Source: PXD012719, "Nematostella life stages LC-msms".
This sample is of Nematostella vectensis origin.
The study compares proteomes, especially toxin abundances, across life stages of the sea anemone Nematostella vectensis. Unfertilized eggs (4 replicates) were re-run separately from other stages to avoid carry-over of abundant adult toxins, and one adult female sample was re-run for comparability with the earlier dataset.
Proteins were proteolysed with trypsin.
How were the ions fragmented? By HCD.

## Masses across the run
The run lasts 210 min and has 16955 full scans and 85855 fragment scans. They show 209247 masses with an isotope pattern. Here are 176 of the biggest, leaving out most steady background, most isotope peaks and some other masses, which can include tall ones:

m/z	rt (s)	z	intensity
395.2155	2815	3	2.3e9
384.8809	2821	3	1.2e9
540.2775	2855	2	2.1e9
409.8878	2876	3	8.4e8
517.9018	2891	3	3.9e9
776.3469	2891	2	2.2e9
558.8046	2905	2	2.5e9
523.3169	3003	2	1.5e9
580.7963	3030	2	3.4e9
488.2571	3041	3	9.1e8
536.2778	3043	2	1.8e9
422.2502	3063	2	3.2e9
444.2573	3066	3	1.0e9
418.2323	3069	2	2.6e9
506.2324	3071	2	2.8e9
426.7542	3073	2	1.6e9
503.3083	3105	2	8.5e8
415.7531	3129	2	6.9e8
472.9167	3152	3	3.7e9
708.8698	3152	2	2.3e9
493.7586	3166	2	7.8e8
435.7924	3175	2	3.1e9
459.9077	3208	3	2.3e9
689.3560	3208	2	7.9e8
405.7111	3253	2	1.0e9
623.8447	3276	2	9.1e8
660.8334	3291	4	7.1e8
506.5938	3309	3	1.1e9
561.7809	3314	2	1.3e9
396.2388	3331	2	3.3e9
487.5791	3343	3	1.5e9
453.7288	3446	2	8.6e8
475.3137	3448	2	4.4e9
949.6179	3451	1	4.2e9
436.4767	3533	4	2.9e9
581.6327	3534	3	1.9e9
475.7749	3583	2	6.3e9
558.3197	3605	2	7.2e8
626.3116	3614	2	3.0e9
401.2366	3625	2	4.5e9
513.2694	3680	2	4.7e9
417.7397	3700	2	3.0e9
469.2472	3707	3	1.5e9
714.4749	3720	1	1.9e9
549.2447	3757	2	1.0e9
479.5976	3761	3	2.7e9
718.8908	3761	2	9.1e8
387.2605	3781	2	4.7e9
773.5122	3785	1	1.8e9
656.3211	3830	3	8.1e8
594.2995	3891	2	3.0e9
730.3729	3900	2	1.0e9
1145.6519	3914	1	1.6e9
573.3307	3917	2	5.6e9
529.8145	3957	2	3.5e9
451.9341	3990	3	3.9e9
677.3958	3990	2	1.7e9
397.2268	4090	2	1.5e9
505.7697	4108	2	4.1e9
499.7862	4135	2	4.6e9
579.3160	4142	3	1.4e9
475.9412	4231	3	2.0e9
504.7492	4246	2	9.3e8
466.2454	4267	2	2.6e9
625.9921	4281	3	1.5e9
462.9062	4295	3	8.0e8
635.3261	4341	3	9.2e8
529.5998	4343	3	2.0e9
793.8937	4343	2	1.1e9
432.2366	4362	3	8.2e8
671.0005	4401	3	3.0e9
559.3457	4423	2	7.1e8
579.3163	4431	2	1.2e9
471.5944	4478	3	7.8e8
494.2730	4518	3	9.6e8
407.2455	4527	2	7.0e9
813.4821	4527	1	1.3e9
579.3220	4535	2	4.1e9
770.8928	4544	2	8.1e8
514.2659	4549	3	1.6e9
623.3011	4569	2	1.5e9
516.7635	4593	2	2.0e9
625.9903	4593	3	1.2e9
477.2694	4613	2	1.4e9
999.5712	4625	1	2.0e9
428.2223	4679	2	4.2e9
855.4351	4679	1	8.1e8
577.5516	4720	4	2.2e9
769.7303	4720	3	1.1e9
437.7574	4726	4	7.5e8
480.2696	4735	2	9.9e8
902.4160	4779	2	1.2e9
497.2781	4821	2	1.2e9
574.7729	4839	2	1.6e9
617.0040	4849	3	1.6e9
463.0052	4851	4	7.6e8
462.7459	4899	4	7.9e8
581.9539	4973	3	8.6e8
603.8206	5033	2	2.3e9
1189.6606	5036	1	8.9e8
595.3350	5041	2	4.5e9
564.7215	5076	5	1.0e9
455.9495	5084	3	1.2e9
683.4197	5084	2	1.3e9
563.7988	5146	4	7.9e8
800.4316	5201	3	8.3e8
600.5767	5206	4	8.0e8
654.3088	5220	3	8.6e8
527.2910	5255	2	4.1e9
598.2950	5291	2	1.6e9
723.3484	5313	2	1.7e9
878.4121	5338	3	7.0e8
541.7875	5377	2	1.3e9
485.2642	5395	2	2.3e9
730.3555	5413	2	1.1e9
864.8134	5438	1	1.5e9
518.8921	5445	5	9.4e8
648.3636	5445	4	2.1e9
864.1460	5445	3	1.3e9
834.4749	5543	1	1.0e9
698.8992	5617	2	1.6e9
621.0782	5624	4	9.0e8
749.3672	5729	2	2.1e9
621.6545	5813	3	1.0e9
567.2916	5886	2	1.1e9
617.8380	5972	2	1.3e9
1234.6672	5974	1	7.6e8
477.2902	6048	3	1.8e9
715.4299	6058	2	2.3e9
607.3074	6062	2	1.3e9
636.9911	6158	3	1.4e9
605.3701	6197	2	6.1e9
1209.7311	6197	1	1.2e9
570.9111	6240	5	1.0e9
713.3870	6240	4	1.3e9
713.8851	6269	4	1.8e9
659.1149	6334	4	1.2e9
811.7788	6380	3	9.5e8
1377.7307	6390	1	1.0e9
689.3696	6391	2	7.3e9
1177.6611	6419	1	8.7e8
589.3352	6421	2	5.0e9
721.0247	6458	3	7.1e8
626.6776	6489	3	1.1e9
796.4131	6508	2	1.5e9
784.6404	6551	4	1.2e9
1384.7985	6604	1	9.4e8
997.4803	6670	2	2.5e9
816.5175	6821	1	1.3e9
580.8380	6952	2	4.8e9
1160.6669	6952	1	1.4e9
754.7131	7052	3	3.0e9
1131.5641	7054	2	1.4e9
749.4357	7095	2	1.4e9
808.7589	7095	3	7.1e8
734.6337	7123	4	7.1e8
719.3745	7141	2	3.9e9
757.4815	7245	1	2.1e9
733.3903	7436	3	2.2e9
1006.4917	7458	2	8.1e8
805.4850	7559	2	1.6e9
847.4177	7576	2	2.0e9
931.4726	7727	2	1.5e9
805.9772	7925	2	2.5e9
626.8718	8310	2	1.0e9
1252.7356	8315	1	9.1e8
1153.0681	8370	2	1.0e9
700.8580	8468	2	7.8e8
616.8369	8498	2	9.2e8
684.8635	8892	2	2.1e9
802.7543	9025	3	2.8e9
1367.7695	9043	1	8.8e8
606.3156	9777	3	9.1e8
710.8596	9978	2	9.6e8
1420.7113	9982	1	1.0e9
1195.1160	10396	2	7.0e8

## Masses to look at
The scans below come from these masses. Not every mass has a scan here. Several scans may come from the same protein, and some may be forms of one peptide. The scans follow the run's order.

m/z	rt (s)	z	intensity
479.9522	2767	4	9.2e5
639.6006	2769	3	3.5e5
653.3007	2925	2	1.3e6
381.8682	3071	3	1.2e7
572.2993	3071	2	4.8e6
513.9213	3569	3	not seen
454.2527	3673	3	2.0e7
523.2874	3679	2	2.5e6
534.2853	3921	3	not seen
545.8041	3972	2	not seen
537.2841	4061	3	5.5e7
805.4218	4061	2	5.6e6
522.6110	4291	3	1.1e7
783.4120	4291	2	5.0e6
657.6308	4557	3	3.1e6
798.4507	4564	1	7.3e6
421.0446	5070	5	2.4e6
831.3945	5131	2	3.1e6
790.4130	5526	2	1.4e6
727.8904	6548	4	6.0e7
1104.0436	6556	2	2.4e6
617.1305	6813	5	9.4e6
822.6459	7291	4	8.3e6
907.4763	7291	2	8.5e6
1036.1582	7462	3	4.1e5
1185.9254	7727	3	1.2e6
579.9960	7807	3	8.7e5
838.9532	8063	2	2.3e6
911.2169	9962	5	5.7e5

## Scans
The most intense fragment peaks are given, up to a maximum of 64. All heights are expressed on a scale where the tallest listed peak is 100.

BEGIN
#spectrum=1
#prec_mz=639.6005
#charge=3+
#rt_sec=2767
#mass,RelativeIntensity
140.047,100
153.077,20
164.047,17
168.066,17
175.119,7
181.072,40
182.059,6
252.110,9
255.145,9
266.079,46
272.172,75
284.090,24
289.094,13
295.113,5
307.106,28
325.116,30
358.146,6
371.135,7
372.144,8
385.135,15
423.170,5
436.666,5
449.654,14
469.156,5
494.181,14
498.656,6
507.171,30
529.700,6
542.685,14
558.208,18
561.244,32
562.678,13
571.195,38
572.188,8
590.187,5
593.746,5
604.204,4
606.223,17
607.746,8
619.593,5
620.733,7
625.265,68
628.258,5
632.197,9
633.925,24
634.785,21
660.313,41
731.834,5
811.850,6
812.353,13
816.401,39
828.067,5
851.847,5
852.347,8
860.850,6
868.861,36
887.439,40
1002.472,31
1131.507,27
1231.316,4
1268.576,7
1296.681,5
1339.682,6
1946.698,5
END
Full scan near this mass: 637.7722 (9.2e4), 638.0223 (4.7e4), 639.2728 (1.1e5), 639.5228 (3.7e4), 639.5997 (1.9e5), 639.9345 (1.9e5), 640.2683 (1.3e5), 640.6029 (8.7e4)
Suggested sequence: [Carbamyl]-HNC[Carbamidomethyl]GHHEDAGVVC[Carbamidomethyl]EPR
Conf.: fairly confident
Peaks accounted for:
y1	175.12
y2	272.17
y4	561.24
y5	660.31
y7	816.40
y8	887.44
y9	1002.47
y10	1131.51
y11	1268.58
y11++	634.79
y13++	731.83
y14++	811.85
y15++	868.86
b1	181.07
b2	295.11
b5++	325.12
y2-NH3	255.15
b5-NH3	632.20
b6-NH3++	385.14
b7-NH3++	449.65
b8-NH3++	507.17
b9-NH3++	542.69
b10-NH3++	571.20
b11-NH3++	620.73
a1	153.08
prec-NH3+++	633.93

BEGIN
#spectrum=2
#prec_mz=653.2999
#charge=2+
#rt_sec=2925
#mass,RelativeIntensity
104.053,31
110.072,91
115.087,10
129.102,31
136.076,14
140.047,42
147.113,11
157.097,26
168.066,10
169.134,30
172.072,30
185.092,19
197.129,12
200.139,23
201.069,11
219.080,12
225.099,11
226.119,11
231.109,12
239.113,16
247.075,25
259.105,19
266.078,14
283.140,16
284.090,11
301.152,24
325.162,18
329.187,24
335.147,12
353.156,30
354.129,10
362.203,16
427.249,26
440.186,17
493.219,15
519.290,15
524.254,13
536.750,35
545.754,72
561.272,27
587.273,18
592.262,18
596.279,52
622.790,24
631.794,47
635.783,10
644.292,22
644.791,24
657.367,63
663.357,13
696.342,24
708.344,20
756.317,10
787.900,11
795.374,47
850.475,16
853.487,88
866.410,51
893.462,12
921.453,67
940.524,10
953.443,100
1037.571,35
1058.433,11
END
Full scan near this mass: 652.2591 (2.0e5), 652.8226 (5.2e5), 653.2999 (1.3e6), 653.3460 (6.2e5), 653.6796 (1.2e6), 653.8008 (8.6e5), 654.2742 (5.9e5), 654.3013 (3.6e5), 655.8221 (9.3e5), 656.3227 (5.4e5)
Suggested sequence: [Carbamyl]-ATHSASFGQGSGR
Conf.: leaning
Peaks accounted for:
y6	561.27
y7	708.34
y8	795.37
y9	866.41
y10	953.44
y11++	545.75
y12++	596.28
b3	353.16
b4	440.19
y11-H2O++	536.75
y12-H2O++	587.27
b3-H2O	335.15
b5-H2O	493.22
a3	325.16
prec-H2O++	644.29
prec-NH3++	644.79
H immonium	110.07

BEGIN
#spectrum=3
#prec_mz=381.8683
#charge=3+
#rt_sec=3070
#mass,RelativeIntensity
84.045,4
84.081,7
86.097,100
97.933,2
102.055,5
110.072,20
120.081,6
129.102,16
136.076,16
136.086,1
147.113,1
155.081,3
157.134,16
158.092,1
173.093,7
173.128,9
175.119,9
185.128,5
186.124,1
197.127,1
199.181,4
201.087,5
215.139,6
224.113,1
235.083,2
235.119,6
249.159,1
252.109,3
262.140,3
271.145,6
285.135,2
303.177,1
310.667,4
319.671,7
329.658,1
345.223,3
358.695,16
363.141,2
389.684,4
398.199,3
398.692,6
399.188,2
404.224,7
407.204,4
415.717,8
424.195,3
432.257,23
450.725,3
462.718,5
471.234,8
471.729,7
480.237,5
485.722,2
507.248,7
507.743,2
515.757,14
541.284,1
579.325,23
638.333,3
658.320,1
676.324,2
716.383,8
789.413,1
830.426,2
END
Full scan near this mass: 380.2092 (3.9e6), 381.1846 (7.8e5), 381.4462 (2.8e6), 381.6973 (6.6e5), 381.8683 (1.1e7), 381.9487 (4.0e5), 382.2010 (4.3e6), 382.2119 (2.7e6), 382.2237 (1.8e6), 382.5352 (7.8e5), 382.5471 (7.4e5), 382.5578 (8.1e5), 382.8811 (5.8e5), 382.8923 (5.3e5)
Suggested sequence: LAENHFSGLR
Conf.: confident
Peaks accounted for:
y1	175.12
y3	345.22
y4	432.26
y5	579.33
y6	716.38
y6++	358.70
y7	830.43
y7++	415.72
y8++	480.24
y9++	515.76
b2	185.13
y1-NH3	158.09
y7-NH3++	407.20
y8-H2O++	471.23
y8-NH3++	471.73
y9-NH3++	507.25
a2	157.13
AE-CO internal	173.09
AE internal	201.09
NH-CO internal	224.11
NH internal	252.11
HF internal	285.14
E-H2O immonium	84.05
L/I immonium	86.10
E immonium	102.06
H immonium	110.07
F immonium	120.08

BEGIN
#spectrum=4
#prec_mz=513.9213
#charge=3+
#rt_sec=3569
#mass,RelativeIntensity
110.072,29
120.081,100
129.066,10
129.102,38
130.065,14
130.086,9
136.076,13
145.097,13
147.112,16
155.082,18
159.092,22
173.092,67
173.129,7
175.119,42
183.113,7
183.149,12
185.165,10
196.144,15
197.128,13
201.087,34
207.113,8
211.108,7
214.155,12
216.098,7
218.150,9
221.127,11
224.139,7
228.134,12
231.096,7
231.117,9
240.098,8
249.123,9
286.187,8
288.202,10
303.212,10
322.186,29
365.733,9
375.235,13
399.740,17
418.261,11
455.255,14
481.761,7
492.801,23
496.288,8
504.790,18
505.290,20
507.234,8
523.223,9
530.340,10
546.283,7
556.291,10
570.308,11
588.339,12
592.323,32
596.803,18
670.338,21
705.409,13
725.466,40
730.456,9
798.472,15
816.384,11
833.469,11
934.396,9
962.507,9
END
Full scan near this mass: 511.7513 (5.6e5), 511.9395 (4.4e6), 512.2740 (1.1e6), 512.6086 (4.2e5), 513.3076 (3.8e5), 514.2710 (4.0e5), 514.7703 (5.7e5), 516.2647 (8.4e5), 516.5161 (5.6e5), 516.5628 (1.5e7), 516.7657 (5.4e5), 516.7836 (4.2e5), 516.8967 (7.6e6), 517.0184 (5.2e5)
Suggested sequence: AEFTEEQISAMRK
Conf.: confident
Peaks accounted for:
y1	147.11
y2	303.21
y4	505.29
y5	592.32
y6	705.41
y7	833.47
y8	962.51
y8++	481.76
y9++	546.28
y10++	596.80
y11++	670.34
b2	201.09
y1-H2O	129.10
y1-NH3	130.09
y2-NH3	286.19
a2	173.09
F immonium	120.08

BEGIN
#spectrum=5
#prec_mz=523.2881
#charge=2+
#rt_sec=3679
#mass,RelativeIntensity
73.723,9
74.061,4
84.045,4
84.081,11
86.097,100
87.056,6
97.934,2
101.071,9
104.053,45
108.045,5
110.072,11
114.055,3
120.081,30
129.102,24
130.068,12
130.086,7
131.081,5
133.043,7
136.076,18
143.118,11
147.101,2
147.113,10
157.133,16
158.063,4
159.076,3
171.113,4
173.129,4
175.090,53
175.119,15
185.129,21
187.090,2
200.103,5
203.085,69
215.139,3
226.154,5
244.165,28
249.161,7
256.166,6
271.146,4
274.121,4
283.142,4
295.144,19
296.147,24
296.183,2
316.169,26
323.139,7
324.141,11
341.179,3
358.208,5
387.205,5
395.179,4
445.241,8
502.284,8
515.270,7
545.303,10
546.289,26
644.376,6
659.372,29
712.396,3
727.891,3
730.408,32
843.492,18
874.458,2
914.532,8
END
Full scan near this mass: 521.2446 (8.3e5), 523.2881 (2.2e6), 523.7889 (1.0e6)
Suggested sequence: MALALTSNPK
Conf.: confident
Peaks accounted for:
y1	147.11
y2	244.17
y3	358.21
y4	445.24
y5	546.29
y6	659.37
y7	730.41
y8	843.49
y9	914.53
b2	203.09
b3	316.17
b4	387.21
y1-H2O	129.10
y1-NH3	130.09
y2-H2O	226.15
y3-NH3	341.18
y7-H2O	712.40
a2	175.09
AL-CO internal	157.13
AL internal	185.13
LT internal	215.14
ALA internal	256.17
T immonium	74.06
K-NH3 immonium	84.08
L/I immonium	86.10
N immonium	87.06
M immonium	104.05

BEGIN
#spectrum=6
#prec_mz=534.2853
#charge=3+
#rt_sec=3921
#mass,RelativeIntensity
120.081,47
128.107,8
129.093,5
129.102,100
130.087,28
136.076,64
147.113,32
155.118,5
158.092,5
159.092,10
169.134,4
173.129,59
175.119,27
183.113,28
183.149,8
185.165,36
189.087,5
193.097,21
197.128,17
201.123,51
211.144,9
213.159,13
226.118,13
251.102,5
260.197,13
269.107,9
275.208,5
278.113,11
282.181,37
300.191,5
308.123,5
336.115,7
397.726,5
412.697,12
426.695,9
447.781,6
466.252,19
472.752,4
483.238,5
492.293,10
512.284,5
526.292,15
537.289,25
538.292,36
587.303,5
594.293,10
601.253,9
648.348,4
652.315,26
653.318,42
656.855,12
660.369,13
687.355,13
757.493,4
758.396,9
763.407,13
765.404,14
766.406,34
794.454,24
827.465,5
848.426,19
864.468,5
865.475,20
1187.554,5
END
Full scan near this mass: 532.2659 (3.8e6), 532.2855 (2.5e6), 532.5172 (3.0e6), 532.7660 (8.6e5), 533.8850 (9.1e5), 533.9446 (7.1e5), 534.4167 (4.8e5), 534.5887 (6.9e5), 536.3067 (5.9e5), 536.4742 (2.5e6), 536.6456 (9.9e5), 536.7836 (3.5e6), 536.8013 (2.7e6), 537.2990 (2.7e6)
Suggested sequence: LSIVDYDPGKHDIK selected as M+1
Conf.: fairly confident
Close rivals: LSVIDYDPGKHDIK selected as M+1 (doubtful)
Two adjacent residues could be the other way round.
Fragments explained for the leading candidate:
y1	147.11
y2	260.20
y4	512.28
y7	794.45
y7++	397.73
y10++	594.29
b2	201.12
y1-H2O	129.10
y1-NH3	130.09
b2-H2O	183.11
a2	173.13
SIV-H2O internal	282.18
SIV internal	300.19
PGKHDI internal	648.35
Y immonium	136.08

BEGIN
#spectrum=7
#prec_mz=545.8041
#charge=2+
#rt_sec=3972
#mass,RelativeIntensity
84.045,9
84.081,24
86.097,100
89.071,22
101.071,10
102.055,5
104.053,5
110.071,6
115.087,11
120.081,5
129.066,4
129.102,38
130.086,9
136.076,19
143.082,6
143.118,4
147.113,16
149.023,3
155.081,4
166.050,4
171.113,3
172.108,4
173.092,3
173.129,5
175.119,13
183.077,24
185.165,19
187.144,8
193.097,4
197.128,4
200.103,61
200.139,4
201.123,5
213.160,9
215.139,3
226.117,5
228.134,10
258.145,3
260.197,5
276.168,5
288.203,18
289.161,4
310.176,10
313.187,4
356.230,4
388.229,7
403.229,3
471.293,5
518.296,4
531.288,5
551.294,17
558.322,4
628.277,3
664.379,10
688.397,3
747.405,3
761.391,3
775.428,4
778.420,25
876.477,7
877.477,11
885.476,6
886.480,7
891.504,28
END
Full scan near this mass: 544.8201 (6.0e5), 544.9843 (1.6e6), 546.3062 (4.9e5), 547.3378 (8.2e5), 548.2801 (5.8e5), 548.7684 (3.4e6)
Suggested sequence: AQINLYVNR
Conf.: confident
Peaks accounted for:
y1	175.12
y2	289.16
y3	388.23
y4	551.29
y5	664.38
y6	778.42
y7	891.50
b2	200.10
b3	313.19
y6-NH3	761.39
b2-NH3	183.08
a2	172.11
IN-CO internal	200.14
IN internal	228.13
Q-NH3 immonium	84.05
L/I immonium	86.10
Q immonium	101.07
Y immonium	136.08

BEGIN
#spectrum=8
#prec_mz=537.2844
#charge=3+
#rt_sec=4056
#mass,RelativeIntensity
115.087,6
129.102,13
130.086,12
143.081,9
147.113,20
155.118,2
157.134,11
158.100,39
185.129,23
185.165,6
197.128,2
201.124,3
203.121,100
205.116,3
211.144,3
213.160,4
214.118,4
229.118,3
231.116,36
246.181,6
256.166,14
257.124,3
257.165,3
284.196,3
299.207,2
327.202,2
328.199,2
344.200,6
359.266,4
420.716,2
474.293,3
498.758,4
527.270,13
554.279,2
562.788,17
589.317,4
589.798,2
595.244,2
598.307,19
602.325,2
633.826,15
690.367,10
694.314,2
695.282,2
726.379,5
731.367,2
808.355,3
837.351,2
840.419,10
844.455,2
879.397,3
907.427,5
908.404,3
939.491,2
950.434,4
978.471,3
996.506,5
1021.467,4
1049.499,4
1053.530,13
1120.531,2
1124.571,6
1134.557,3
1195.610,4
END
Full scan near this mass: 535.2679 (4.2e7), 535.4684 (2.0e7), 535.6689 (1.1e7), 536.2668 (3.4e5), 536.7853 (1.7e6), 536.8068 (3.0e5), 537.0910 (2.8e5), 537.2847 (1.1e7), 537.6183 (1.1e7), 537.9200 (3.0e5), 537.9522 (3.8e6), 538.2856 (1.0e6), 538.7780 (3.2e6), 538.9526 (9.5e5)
Suggested sequence: MVLAAAGGVNHDDLVK
Conf.: confident
Peaks accounted for:
y1	147.11
y2	246.18
y3	359.27
y4	474.29
y5	589.32
y6	726.38
y7	840.42
y7++	420.72
y8	939.49
y9	996.51
y9++	498.76
y10	1053.53
y10++	527.27
y11	1124.57
y11++	562.79
y12	1195.61
y12++	598.31
y13++	633.83
y14++	690.37
b2	231.12
b3	344.20
y1-H2O	129.10
y1-NH3	130.09
y11-NH3++	554.28
y12-NH3++	589.80
a2	203.12
AA-CO internal	115.09
AA internal	143.08
LA-CO internal	157.13
LA internal	185.13
VL-CO internal	185.17
DL-CO internal	201.12
VL internal	213.16
VN internal	214.12
DL internal	229.12
LAA internal	256.17
AAGG internal	257.12
VLA internal	284.20
LAAA internal	327.20

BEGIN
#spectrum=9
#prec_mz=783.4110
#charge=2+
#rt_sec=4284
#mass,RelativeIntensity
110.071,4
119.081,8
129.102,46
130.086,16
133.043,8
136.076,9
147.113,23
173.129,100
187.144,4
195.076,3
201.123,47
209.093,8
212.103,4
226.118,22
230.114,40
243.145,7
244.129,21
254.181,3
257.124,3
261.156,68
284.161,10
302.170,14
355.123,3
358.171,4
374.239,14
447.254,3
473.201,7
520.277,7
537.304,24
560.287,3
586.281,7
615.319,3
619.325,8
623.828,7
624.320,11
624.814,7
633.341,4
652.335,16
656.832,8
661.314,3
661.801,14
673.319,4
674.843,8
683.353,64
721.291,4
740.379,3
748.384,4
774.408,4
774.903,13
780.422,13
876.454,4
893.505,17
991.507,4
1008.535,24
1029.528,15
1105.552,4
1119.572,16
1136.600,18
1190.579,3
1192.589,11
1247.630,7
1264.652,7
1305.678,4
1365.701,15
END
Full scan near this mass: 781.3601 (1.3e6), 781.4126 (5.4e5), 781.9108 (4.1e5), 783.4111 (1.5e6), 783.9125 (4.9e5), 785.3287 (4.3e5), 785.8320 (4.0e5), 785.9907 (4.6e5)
Suggested sequence: SITQQDLKDYINK
Conf.: confident
Peaks accounted for:
y1	147.11
y2	261.16
y3	374.24
y4	537.30
y5	652.34
y6	780.42
y7	893.51
y7++	447.25
y8	1008.54
y9	1136.60
y10	1264.65
y11	1365.70
y11++	683.35
b2	201.12
b3	302.17
b6	673.32
b9	1029.53
b10	1192.59
b11	1305.68
y1-H2O	129.10
y1-NH3	130.09
y2-H2O	243.15
y2-NH3	244.13
y4-NH3	520.28
y8-NH3	991.51
y9-NH3	1119.57
y9-NH3++	560.29
y10-NH3	1247.63
y10-H2O++	623.83
y10-NH3++	624.32
y11-NH3++	674.84
b3-H2O	284.16
a2	173.13
prec-H2O++	774.41
prec-NH3++	774.90
TQ-H2O internal	212.10
TQ internal	230.11
QQ internal	257.12
TQQ internal	358.17
TQQD internal	473.20
Y immonium	136.08

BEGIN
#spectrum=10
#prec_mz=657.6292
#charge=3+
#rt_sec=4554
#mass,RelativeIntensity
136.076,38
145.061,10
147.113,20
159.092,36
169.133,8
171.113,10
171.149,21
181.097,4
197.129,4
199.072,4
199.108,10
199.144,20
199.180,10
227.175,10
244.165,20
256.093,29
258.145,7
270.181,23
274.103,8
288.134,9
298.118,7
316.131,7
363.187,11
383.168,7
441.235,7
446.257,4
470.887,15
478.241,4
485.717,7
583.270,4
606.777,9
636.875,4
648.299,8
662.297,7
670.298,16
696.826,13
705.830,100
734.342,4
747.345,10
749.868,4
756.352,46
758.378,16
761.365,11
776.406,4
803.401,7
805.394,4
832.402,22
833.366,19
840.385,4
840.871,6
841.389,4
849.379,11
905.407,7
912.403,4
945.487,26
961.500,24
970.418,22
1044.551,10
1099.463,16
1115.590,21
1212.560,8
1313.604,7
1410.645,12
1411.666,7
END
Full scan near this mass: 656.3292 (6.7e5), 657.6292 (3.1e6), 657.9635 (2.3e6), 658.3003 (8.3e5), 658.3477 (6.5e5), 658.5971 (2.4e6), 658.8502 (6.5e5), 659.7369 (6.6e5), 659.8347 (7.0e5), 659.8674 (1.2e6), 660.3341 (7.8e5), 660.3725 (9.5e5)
Suggested sequence: GSEWTPTLEHYSGYSEK
Conf.: confident
Peaks accounted for:
y1	147.11
y3	363.19
y5	583.27
y6	670.30
y7	833.37
y8	970.42
y8++	485.72
y9	1099.46
y10	1212.56
y10++	606.78
y11	1313.60
y12	1410.65
y12++	705.83
y13++	756.35
y14++	849.38
b2	145.06
b3	274.10
y2-H2O	258.15
y11-H2O++	648.30
y12-H2O++	696.83
y13-H2O++	747.35
y14-H2O++	840.39
y14-NH3++	840.87
y15-NH3++	905.41
b3-H2O	256.09
TP-CO internal	171.11
TP-H2O internal	181.10
TP internal	199.11
WT internal	288.13
EW-H2O internal	298.12
EW internal	316.13
PTLE internal	441.24
Y immonium	136.08
W immonium	159.09

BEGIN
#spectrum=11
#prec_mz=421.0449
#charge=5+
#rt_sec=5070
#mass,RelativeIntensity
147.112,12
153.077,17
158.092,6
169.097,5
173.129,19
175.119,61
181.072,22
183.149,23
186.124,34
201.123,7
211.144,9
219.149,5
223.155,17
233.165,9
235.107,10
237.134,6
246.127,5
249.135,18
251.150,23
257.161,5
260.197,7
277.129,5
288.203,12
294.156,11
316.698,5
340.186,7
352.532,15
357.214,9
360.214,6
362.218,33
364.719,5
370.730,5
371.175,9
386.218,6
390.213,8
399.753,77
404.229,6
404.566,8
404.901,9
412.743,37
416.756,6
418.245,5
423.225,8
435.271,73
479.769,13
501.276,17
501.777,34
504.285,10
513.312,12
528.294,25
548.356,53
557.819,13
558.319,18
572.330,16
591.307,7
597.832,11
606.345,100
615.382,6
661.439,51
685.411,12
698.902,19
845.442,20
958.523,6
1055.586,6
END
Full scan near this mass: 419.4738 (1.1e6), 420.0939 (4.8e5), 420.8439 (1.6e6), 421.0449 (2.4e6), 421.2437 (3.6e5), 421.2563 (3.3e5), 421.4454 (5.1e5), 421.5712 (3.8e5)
Suggested sequence: KLDFSLGKPLC[Carbamidomethyl]LHFLRR selected as M+1
Conf.: confident
Peaks accounted for:
y1	175.12
y5++	364.72
y7++	501.28
y8++	557.82
y9++	606.35
y9+++	404.57
y11++	698.90
b3	357.21
b4	504.29
y1-NH3	158.09
y9-NH3++	597.83
b3-NH3	340.19
PLC[Carbamidomethyl] internal	371.18
y9+++ isotope	404.90
y7++ isotope	501.78
y8++ isotope	558.32

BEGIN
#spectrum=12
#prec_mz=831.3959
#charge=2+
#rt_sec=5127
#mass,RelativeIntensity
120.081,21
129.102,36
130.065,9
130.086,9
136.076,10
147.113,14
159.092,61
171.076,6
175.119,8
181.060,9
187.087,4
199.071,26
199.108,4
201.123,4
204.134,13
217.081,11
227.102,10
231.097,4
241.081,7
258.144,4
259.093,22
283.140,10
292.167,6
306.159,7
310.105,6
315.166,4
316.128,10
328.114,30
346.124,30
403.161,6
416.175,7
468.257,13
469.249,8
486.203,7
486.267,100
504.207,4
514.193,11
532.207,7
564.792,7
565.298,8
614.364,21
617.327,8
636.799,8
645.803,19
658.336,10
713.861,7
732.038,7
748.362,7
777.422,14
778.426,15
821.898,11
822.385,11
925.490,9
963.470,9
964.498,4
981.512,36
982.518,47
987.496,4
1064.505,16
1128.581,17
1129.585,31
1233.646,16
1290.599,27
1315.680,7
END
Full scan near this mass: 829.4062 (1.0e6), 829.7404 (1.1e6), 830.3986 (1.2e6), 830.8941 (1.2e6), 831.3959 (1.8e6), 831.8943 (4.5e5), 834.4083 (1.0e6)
Suggested sequence: EELPETTNMEEALR
Conf.: fairly confident
Peaks accounted for:
y1	175.12
y5	617.33
y6	748.36
y9	1064.51
y11	1290.60
y11++	645.80
b2	259.09
y11-H2O++	636.80
b2-H2O	241.08
a2	231.10
prec-H2O++	822.39

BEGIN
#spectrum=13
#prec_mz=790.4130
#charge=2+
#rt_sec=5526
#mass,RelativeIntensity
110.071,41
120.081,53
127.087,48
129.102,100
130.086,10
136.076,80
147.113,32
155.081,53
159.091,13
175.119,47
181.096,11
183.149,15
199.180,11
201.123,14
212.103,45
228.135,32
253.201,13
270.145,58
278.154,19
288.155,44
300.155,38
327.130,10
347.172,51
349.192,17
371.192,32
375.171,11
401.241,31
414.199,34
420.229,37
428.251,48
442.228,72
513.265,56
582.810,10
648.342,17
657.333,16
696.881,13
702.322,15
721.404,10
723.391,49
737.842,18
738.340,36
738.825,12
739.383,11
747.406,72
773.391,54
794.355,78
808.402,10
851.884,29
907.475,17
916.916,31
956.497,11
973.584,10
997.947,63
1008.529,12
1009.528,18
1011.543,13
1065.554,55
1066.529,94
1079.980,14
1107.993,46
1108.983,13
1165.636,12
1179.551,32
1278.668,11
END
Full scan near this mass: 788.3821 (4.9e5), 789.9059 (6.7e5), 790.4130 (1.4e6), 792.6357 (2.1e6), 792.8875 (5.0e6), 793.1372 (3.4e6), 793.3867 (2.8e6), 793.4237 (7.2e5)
Suggested sequence: ADINVGTHITSFFR selected as M+2
Conf.: confident
Peaks accounted for:
y1	175.12
y5	657.33
y7	907.48
y8	1008.53
y9	1065.55
y10++	582.81
y11	1278.67
b3	300.16
b4	414.20
b5	513.27
b8	808.40
H immonium	110.07
F immonium	120.08
y8 isotope	1009.53

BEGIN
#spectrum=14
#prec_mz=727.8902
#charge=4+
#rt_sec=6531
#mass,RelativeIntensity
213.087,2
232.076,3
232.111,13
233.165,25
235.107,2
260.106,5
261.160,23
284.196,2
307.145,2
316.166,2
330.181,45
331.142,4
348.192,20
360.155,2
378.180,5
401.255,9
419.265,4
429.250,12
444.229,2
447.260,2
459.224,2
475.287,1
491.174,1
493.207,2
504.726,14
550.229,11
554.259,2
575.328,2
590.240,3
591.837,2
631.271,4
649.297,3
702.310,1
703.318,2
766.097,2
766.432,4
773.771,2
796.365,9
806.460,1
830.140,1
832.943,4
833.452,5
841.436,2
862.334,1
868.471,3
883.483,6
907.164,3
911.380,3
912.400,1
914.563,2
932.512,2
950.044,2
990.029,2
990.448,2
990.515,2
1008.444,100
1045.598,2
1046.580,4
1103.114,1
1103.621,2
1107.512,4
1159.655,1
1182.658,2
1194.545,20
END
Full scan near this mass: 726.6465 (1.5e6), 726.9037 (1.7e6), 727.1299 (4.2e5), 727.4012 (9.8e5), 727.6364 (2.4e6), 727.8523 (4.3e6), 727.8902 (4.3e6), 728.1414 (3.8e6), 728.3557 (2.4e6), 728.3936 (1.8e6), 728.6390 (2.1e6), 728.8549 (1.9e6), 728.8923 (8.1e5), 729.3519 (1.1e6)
Suggested sequence: unassigned
Several fragments fit a peptide of similar m/z: LFSVPDFVGDAC[Carbamidomethyl]K, charge 2, m/z 727.85; its peaks: b2 261.16, y2 307.15, b3 348.19, y3 378.18, b4 447.26, y4 493.21, y5 550.23, y6 649.30, y7 796.37, y9 1008.44, y10 1107.51, y11 1194.55

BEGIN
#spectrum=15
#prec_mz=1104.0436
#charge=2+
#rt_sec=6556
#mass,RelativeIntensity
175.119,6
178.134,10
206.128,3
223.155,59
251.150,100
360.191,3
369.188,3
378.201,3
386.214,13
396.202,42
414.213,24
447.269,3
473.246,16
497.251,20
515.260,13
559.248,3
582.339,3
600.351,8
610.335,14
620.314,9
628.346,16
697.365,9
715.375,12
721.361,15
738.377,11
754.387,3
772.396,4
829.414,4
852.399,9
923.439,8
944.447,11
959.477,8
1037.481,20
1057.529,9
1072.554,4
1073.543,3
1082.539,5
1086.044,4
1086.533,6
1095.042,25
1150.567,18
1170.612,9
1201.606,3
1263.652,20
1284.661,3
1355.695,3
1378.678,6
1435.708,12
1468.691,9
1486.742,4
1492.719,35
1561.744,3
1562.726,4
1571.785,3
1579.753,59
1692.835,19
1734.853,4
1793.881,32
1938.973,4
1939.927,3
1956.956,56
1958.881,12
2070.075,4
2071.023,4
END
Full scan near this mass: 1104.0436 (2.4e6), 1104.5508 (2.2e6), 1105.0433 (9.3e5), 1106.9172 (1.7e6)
Suggested sequence: HLYTLSGGDIINAMTFSPNR
Conf.: fairly confident
Peaks accounted for:
y1	175.12
y3	386.21
y4	473.25
y5	620.31
y6	721.36
y7	852.40
y8	923.44
y9	1037.48
y10	1150.57
y11	1263.65
y12	1378.68
y13	1435.71
y14	1492.72
y15	1579.75
y16	1692.84
y17	1793.88
y18	1956.96
b2	251.15
b3	414.21
b4	515.26
b5	628.35
b6	715.38
b7	772.40
b8	829.41
b9	944.45
b10	1057.53
b11	1170.61
b12	1284.66
b13	1355.70
b14	1486.74
b16	1734.85
y3-NH3	369.19
y15-H2O	1561.74
y15-NH3	1562.73
y18-NH3	1939.93
b3-H2O	396.20
b4-H2O	497.25
b5-H2O	610.34
b6-H2O	697.37
b7-H2O	754.39
a2	223.16
a5	600.35
prec-H2O++	1095.04
LYT-H2O internal	360.19
LYT internal	378.20

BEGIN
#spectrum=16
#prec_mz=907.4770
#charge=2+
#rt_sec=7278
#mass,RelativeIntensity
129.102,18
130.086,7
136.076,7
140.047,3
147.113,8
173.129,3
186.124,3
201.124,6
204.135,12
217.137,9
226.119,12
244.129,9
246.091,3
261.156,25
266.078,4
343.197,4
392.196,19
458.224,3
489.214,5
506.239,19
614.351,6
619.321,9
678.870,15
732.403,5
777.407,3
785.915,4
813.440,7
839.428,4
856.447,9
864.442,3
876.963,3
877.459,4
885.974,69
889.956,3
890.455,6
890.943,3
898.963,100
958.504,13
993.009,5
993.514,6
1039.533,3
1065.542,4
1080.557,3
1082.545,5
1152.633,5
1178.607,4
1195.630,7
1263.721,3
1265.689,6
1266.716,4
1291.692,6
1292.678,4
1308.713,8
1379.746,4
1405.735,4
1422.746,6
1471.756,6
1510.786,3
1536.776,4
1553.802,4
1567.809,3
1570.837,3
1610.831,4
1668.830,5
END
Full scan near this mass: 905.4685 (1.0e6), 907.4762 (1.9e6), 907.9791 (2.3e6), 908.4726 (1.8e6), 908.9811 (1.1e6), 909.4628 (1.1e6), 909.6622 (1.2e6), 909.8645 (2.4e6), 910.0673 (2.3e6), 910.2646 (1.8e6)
Suggested sequence: [Carbamyl]-SLVDELRPEIINMGGK
Conf.: leaning
Peaks accounted for:
y1	147.11
y2	204.14
y3	261.16
y4	392.20
y5	506.24
y6	619.32
y7	732.40
y9	958.50
y11++	614.35
y12++	678.87
y13	1471.76
y14	1570.84
y14++	785.92
b2	244.13
b3	343.20
b4	458.22
b7	856.45
b9	1082.55
b10	1195.63
b11	1308.71
b12	1422.75
b13	1553.80
b13++	777.41
b14	1610.83
y1-H2O	129.10
y1-NH3	130.09
y2-H2O	186.12
y5-NH3	489.21
b2-H2O	226.12
b7-NH3	839.43
b10-NH3	1178.61
b11-NH3	1291.69
b12-NH3	1405.74
b13-NH3	1536.78
prec-NH3++	898.96
NM internal	246.09

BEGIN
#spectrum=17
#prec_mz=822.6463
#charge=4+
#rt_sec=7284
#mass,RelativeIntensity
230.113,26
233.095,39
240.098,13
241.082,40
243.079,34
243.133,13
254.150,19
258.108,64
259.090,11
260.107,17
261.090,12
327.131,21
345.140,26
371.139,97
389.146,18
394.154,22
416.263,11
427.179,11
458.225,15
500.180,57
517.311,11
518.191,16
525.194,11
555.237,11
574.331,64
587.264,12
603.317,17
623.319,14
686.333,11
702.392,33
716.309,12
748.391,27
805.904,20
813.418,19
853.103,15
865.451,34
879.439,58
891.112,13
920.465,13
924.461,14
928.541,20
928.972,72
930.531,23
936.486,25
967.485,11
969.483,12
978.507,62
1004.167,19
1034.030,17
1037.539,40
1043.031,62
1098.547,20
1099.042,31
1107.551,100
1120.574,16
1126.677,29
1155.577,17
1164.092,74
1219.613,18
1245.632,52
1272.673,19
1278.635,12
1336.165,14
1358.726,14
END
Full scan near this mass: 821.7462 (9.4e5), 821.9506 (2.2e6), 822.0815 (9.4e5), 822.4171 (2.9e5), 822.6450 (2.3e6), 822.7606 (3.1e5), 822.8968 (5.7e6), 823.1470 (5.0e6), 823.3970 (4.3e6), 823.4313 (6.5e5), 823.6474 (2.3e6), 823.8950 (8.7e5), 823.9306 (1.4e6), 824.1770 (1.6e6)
Suggested sequence: EMQEVDTQLEEVVFDHLHATAYQGTALGR
Conf.: confident
Peaks accounted for:
y4	416.26
y5	517.31
y6	574.33
y7	702.39
y8	865.45
y9	936.49
y10	1037.54
y12	1245.63
y12++	623.32
y13	1358.73
y14++	748.39
y15++	805.90
y16++	879.44
y17++	928.97
y18++	978.51
y19++	1043.03
y20++	1107.55
y21++	1164.09
y23++	1278.64
y24++	1336.17
y24+++	891.11
b2	261.09
b3	389.15
b4	518.19
y17-NH3++	920.47
y19-H2O++	1034.03
y20-H2O++	1098.55
y20-NH3++	1099.04
y21-NH3++	1155.58
y22-NH3++	1219.61
b2-H2O	243.08
b3-H2O	371.14
b4-H2O	500.18
a2	233.10
TQ internal	230.11
QE-H2O internal	240.10
EE-H2O internal	241.08
LE internal	243.13
QE internal	258.11
EE internal	259.09
MQ internal	260.11
DTQ-H2O internal	327.13
DTQ internal	345.14
DTQL internal	458.23

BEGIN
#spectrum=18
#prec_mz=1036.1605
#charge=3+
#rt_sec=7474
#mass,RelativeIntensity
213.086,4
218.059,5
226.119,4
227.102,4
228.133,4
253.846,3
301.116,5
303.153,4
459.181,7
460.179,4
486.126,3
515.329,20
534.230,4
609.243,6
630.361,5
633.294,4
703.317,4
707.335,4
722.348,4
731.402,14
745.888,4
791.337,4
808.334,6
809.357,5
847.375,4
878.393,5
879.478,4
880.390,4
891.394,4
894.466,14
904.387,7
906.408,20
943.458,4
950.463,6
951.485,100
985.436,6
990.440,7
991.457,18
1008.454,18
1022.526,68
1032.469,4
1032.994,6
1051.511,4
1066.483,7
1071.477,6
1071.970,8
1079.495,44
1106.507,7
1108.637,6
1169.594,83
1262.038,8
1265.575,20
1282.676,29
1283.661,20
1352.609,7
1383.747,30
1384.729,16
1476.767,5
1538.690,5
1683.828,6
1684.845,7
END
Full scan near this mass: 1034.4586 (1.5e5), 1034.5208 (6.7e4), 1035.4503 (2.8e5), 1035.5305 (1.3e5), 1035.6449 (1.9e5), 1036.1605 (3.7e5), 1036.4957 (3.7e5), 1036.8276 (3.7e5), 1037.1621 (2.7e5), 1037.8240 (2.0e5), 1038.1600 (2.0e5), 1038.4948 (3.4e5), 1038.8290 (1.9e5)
Suggested sequence: AQPHDC[Carbamidomethyl]VSLAWSADGQTLFAGYTDNLIR
Conf.: confident
Peaks accounted for:
y4	515.33
y5	630.36
y6	731.40
y7	894.47
y8	951.49
y9	1022.53
y10	1169.59
y11	1282.68
y12	1383.75
y15	1683.83
b7	808.33
b9	1008.45
b10	1079.50
b11	1265.58
b11++	633.29
b12	1352.61
b14	1538.69
b9-H2O	990.44
b13-H2O++	703.32
b17-NH3++	904.39
QP internal	226.12
NL internal	228.13
DGQ internal	301.12
WSAD internal	460.18
PHDC[Carbamidomethyl]V internal	609.24
y15 isotope	1684.85

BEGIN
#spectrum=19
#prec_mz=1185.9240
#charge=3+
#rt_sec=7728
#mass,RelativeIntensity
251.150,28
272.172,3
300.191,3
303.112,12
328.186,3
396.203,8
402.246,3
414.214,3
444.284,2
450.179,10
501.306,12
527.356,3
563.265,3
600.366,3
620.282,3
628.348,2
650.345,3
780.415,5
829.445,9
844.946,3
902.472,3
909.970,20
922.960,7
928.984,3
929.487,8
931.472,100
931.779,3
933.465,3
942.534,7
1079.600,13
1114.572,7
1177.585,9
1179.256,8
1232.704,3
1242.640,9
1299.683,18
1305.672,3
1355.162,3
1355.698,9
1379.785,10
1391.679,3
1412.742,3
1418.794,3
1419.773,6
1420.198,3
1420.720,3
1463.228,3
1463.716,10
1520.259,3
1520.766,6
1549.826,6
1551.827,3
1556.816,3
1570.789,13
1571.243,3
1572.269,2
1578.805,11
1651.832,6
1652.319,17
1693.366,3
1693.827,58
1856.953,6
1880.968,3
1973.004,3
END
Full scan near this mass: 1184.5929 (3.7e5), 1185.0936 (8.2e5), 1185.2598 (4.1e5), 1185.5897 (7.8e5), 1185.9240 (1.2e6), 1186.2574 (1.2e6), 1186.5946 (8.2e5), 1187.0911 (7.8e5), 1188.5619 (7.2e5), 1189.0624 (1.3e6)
Suggested sequence: HLYTLSGGDIINAMTFSPN[Deamidated]RYWLC[Carbamidomethyl]AAVGPSIK selected as M+2
Conf.: leaning
Close rivals: HLYTLSGGDIIN[Deamidated]AMTFSPNRYWLC[Carbamidomethyl]AAVGPSIK selected as M+2 (doubtful)
Fragments explained for the leading candidate:
y4	444.28
y5	501.31
y6	600.37
y9	902.47
y23++	1305.67
y25++	1391.68
y26++	1420.20
y27++	1463.72
y28++	1520.26
y29++	1570.79
y30++	1652.32
b2	251.15
b3	414.21
b5	628.35
b13	1355.70
b3-H2O	396.20
prec-H2O+++	1179.26
C[Carbamidomethyl]AA internal	303.11
y28++ isotope	1520.77

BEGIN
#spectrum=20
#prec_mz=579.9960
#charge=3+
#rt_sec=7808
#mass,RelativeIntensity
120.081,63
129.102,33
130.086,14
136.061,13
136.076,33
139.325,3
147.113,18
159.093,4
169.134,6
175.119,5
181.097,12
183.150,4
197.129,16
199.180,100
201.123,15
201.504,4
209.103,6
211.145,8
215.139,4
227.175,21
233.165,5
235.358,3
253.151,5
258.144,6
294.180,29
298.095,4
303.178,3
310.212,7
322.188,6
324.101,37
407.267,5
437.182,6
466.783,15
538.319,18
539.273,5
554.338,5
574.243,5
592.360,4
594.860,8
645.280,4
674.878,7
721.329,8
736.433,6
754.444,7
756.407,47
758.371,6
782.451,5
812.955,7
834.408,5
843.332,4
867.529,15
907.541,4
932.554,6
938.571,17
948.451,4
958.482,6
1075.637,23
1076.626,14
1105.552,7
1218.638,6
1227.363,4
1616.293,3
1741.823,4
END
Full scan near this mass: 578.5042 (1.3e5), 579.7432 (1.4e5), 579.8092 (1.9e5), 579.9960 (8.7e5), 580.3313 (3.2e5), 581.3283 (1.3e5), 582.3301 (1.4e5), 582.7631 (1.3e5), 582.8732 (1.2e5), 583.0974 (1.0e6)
Suggested sequence: LIYC[Carbamidomethyl]IHALSLFLFK
Conf.: confident
Peaks accounted for:
y1	147.11
y2	294.18
y3	407.27
y4	554.34
y6	754.44
y7	867.53
y8	938.57
y9	1075.64
y9++	538.32
y10++	594.86
y11++	674.88
y12++	756.41
y13++	812.96
b2	227.18
y1-H2O	129.10
y1-NH3	130.09
y6-H2O	736.43
a2	199.18
LS internal	201.12
HA internal	209.10
IHA internal	322.19
YC[Carbamidomethyl] internal	324.10
IYC[Carbamidomethyl] internal	437.18
YC[Carbamidomethyl]IH internal	574.24
F immonium	120.08
Y immonium	136.08

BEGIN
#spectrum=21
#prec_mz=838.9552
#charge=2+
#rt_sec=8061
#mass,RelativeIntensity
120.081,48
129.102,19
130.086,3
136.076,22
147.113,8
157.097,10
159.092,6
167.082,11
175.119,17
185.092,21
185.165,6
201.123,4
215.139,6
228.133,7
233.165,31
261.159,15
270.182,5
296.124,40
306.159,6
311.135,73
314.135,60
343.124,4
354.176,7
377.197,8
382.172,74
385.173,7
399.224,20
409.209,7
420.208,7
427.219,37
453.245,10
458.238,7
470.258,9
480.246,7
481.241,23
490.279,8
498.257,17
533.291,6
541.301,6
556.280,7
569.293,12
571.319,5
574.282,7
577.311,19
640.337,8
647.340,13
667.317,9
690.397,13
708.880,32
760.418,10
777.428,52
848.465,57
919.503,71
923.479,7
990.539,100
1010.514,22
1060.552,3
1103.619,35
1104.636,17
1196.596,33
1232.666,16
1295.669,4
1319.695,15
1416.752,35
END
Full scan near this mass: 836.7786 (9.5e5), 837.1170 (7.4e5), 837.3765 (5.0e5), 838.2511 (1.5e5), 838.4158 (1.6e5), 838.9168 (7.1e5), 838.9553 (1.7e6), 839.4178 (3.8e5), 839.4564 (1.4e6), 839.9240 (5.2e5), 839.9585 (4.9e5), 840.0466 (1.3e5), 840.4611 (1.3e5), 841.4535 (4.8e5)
Suggested sequence: FLPSEIAAASLSLAMR
Conf.: confident
Peaks accounted for:
y1	175.12
y2	306.16
y3	377.20
y4	490.28
y5	577.31
y6	690.40
y7	777.43
y8	848.47
y9	919.50
y10	990.54
y11	1103.62
y12	1232.67
y13	1319.70
y14	1416.75
y14++	708.88
b2	261.16
b5	574.28
b5-H2O	556.28
a2	233.17
PS-CO internal	157.10
PS-H2O internal	167.08
PS internal	185.09
SL internal	201.12
PSE-H2O internal	296.12
PSE internal	314.14
LPSE internal	427.22
PSEIA internal	498.26
PSEIAA internal	569.29
F immonium	120.08

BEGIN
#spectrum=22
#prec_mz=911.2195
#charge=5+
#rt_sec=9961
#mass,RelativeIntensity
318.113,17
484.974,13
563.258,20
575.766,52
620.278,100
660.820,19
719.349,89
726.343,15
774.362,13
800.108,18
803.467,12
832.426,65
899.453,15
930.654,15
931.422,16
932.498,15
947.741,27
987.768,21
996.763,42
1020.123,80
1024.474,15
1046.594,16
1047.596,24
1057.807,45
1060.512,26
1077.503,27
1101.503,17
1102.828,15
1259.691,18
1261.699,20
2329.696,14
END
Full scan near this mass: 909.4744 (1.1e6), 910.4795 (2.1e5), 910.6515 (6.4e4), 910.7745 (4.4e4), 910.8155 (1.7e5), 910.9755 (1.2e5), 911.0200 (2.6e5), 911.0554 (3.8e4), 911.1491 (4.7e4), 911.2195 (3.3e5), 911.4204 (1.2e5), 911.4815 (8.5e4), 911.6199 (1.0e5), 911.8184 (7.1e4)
Suggested sequence: VRDDDMPLAHVAMSVEGC[Carbamidomethyl]GWTHPDYFALMVANMLVGSWDR selected as M+3
Conf.: fairly confident
Peaks accounted for:
y4	563.26
y5	620.28
y6	719.35
y7	832.43
y9	1077.50
b10++	575.77
b12++	660.82
b13++	726.34
b27+++	1020.12
b28+++	1057.81
b29+++	1101.50

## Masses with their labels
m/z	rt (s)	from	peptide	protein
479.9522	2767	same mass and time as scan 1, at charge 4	[Carbamyl]-HNC[Carbamidomethyl]GHHEDAGVVC[Carbamidomethyl]EPR	SRCR domain-containing protein (A7STB9)
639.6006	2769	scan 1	[Carbamyl]-HNC[Carbamidomethyl]GHHEDAGVVC[Carbamidomethyl]EPR	SRCR domain-containing protein (A7STB9)
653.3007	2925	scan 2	[Carbamyl]-ATHSASFGQGSGR (uncertain)	SRCR domain-containing protein (A7STB9), if the peptide is right
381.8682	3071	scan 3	LAENHFSGLR	Mitochondrial-processing peptidase subunit beta (A7S9Y6)
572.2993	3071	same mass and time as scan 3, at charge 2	LAENHFSGLR	Mitochondrial-processing peptidase subunit beta (A7S9Y6)
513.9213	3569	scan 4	AEFTEEQISAMRK	Calponin-homology (CH) domain-containing protein (A7SXE6)
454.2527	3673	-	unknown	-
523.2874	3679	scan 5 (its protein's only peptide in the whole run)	MALALTSNPK	Uncharacterized protein (A7RHG5) (rests on one peptide)
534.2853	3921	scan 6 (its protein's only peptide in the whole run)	LSIVDYDPGKHDIK selected as M+1	Cleavage and polyadenylation specificity factor subunit 1 (A7SP44) (rests on one peptide)
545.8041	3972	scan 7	AQINLYVNR	Transmembrane 9 superfamily member (A7SD51)
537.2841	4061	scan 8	MVLAAAGGVNHDDLVK	Mitochondrial-processing peptidase subunit beta (A7S9Y6)
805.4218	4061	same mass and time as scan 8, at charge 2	MVLAAAGGVNHDDLVK	Mitochondrial-processing peptidase subunit beta (A7S9Y6)
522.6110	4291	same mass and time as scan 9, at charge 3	SITQQDLKDYINK	Mitochondrial-processing peptidase subunit beta (A7S9Y6)
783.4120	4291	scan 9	SITQQDLKDYINK	Mitochondrial-processing peptidase subunit beta (A7S9Y6)
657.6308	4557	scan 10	GSEWTPTLEHYSGYSEK	Cyclin B (A7SPG5)
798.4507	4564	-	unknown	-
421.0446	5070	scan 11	KLDFSLGKPLC[Carbamidomethyl]LHFLRR selected as M+1	Cyclin B (A7SPG5)
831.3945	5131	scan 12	EELPETTNMEEALR	Calponin-homology (CH) domain-containing protein (A7SXE6)
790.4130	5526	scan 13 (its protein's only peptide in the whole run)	ADINVGTHITSFFR selected as M+2	Cleavage and polyadenylation specificity factor subunit 1 (A7SP44) (rests on one peptide)
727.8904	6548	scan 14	unknown	-
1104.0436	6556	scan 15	HLYTLSGGDIINAMTFSPNR	Small ribosomal subunit protein RACK1 (A7S9A5)
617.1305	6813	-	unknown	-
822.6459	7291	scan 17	EMQEVDTQLEEVVFDHLHATAYQGTALGR	Mitochondrial-processing peptidase subunit beta (A7S9Y6)
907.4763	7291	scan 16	[Carbamyl]-SLVDELRPEIINMGGK (uncertain)	Small ribosomal subunit protein RACK1 (A7S9A5), if the peptide is right
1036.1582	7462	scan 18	AQPHDC[Carbamidomethyl]VSLAWSADGQTLFAGYTDNLIR	Small ribosomal subunit protein RACK1 (A7S9A5)
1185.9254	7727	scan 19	HLYTLSGGDIINAMTFSPN[Deamidated]RYWLC[Carbamidomethyl]AAVGPSIK selected as M+2 (uncertain)	Small ribosomal subunit protein RACK1 (A7S9A5)
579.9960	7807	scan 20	LIYC[Carbamidomethyl]IHALSLFLFK	Calponin-homology (CH) domain-containing protein (A7SXE6)
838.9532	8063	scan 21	FLPSEIAAASLSLAMR	Cyclin B (A7SPG5)
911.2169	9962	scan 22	VRDDDMPLAHVAMSVEGC[Carbamidomethyl]GWTHPDYFALMVANMLVGSWDR selected as M+3	Mitochondrial-processing peptidase subunit beta (A7S9Y6)

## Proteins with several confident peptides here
- Scans 3, 8, 9, 17 and 22: 5 peptides of Mitochondrial-processing peptidase subunit beta (NEMVEDRAFT_v1g168160, A7S9Y6). These scans cover residues 178-206, 217-229, 236-261 and 282-321 of its 485 residues.
- Scans 4, 12 and 20: 3 peptides of Calponin-homology (CH) domain-containing protein (NEMVEDRAFT_v1g136666, A7SXE6). These scans cover residues 37-50, 125-138 and 152-164 of its 376 residues.
- Scans 6 and 13: 2 peptides of Cleavage and polyadenylation specificity factor subunit 1 (NEMVEDRAFT_v1g191927, A7SP44). These scans cover residues 101-114 and 1279-1292 of its 1420 residues.
- Scans 10, 11 and 21: 3 peptides of Cyclin B (NEMVEDRAFT_v1g126046, A7SPG5). These scans cover residues 158-174, 205-220 and 225-241 of its 297 residues.
- Scans 15, 18 and 19: 3 peptides of Small ribosomal subunit protein RACK1 (NEMVEDRAFT_v1g167953, A7S9A5). These scans cover residues 226-257 and 281-308 of its 315 residues. Scan 16 may belong here too.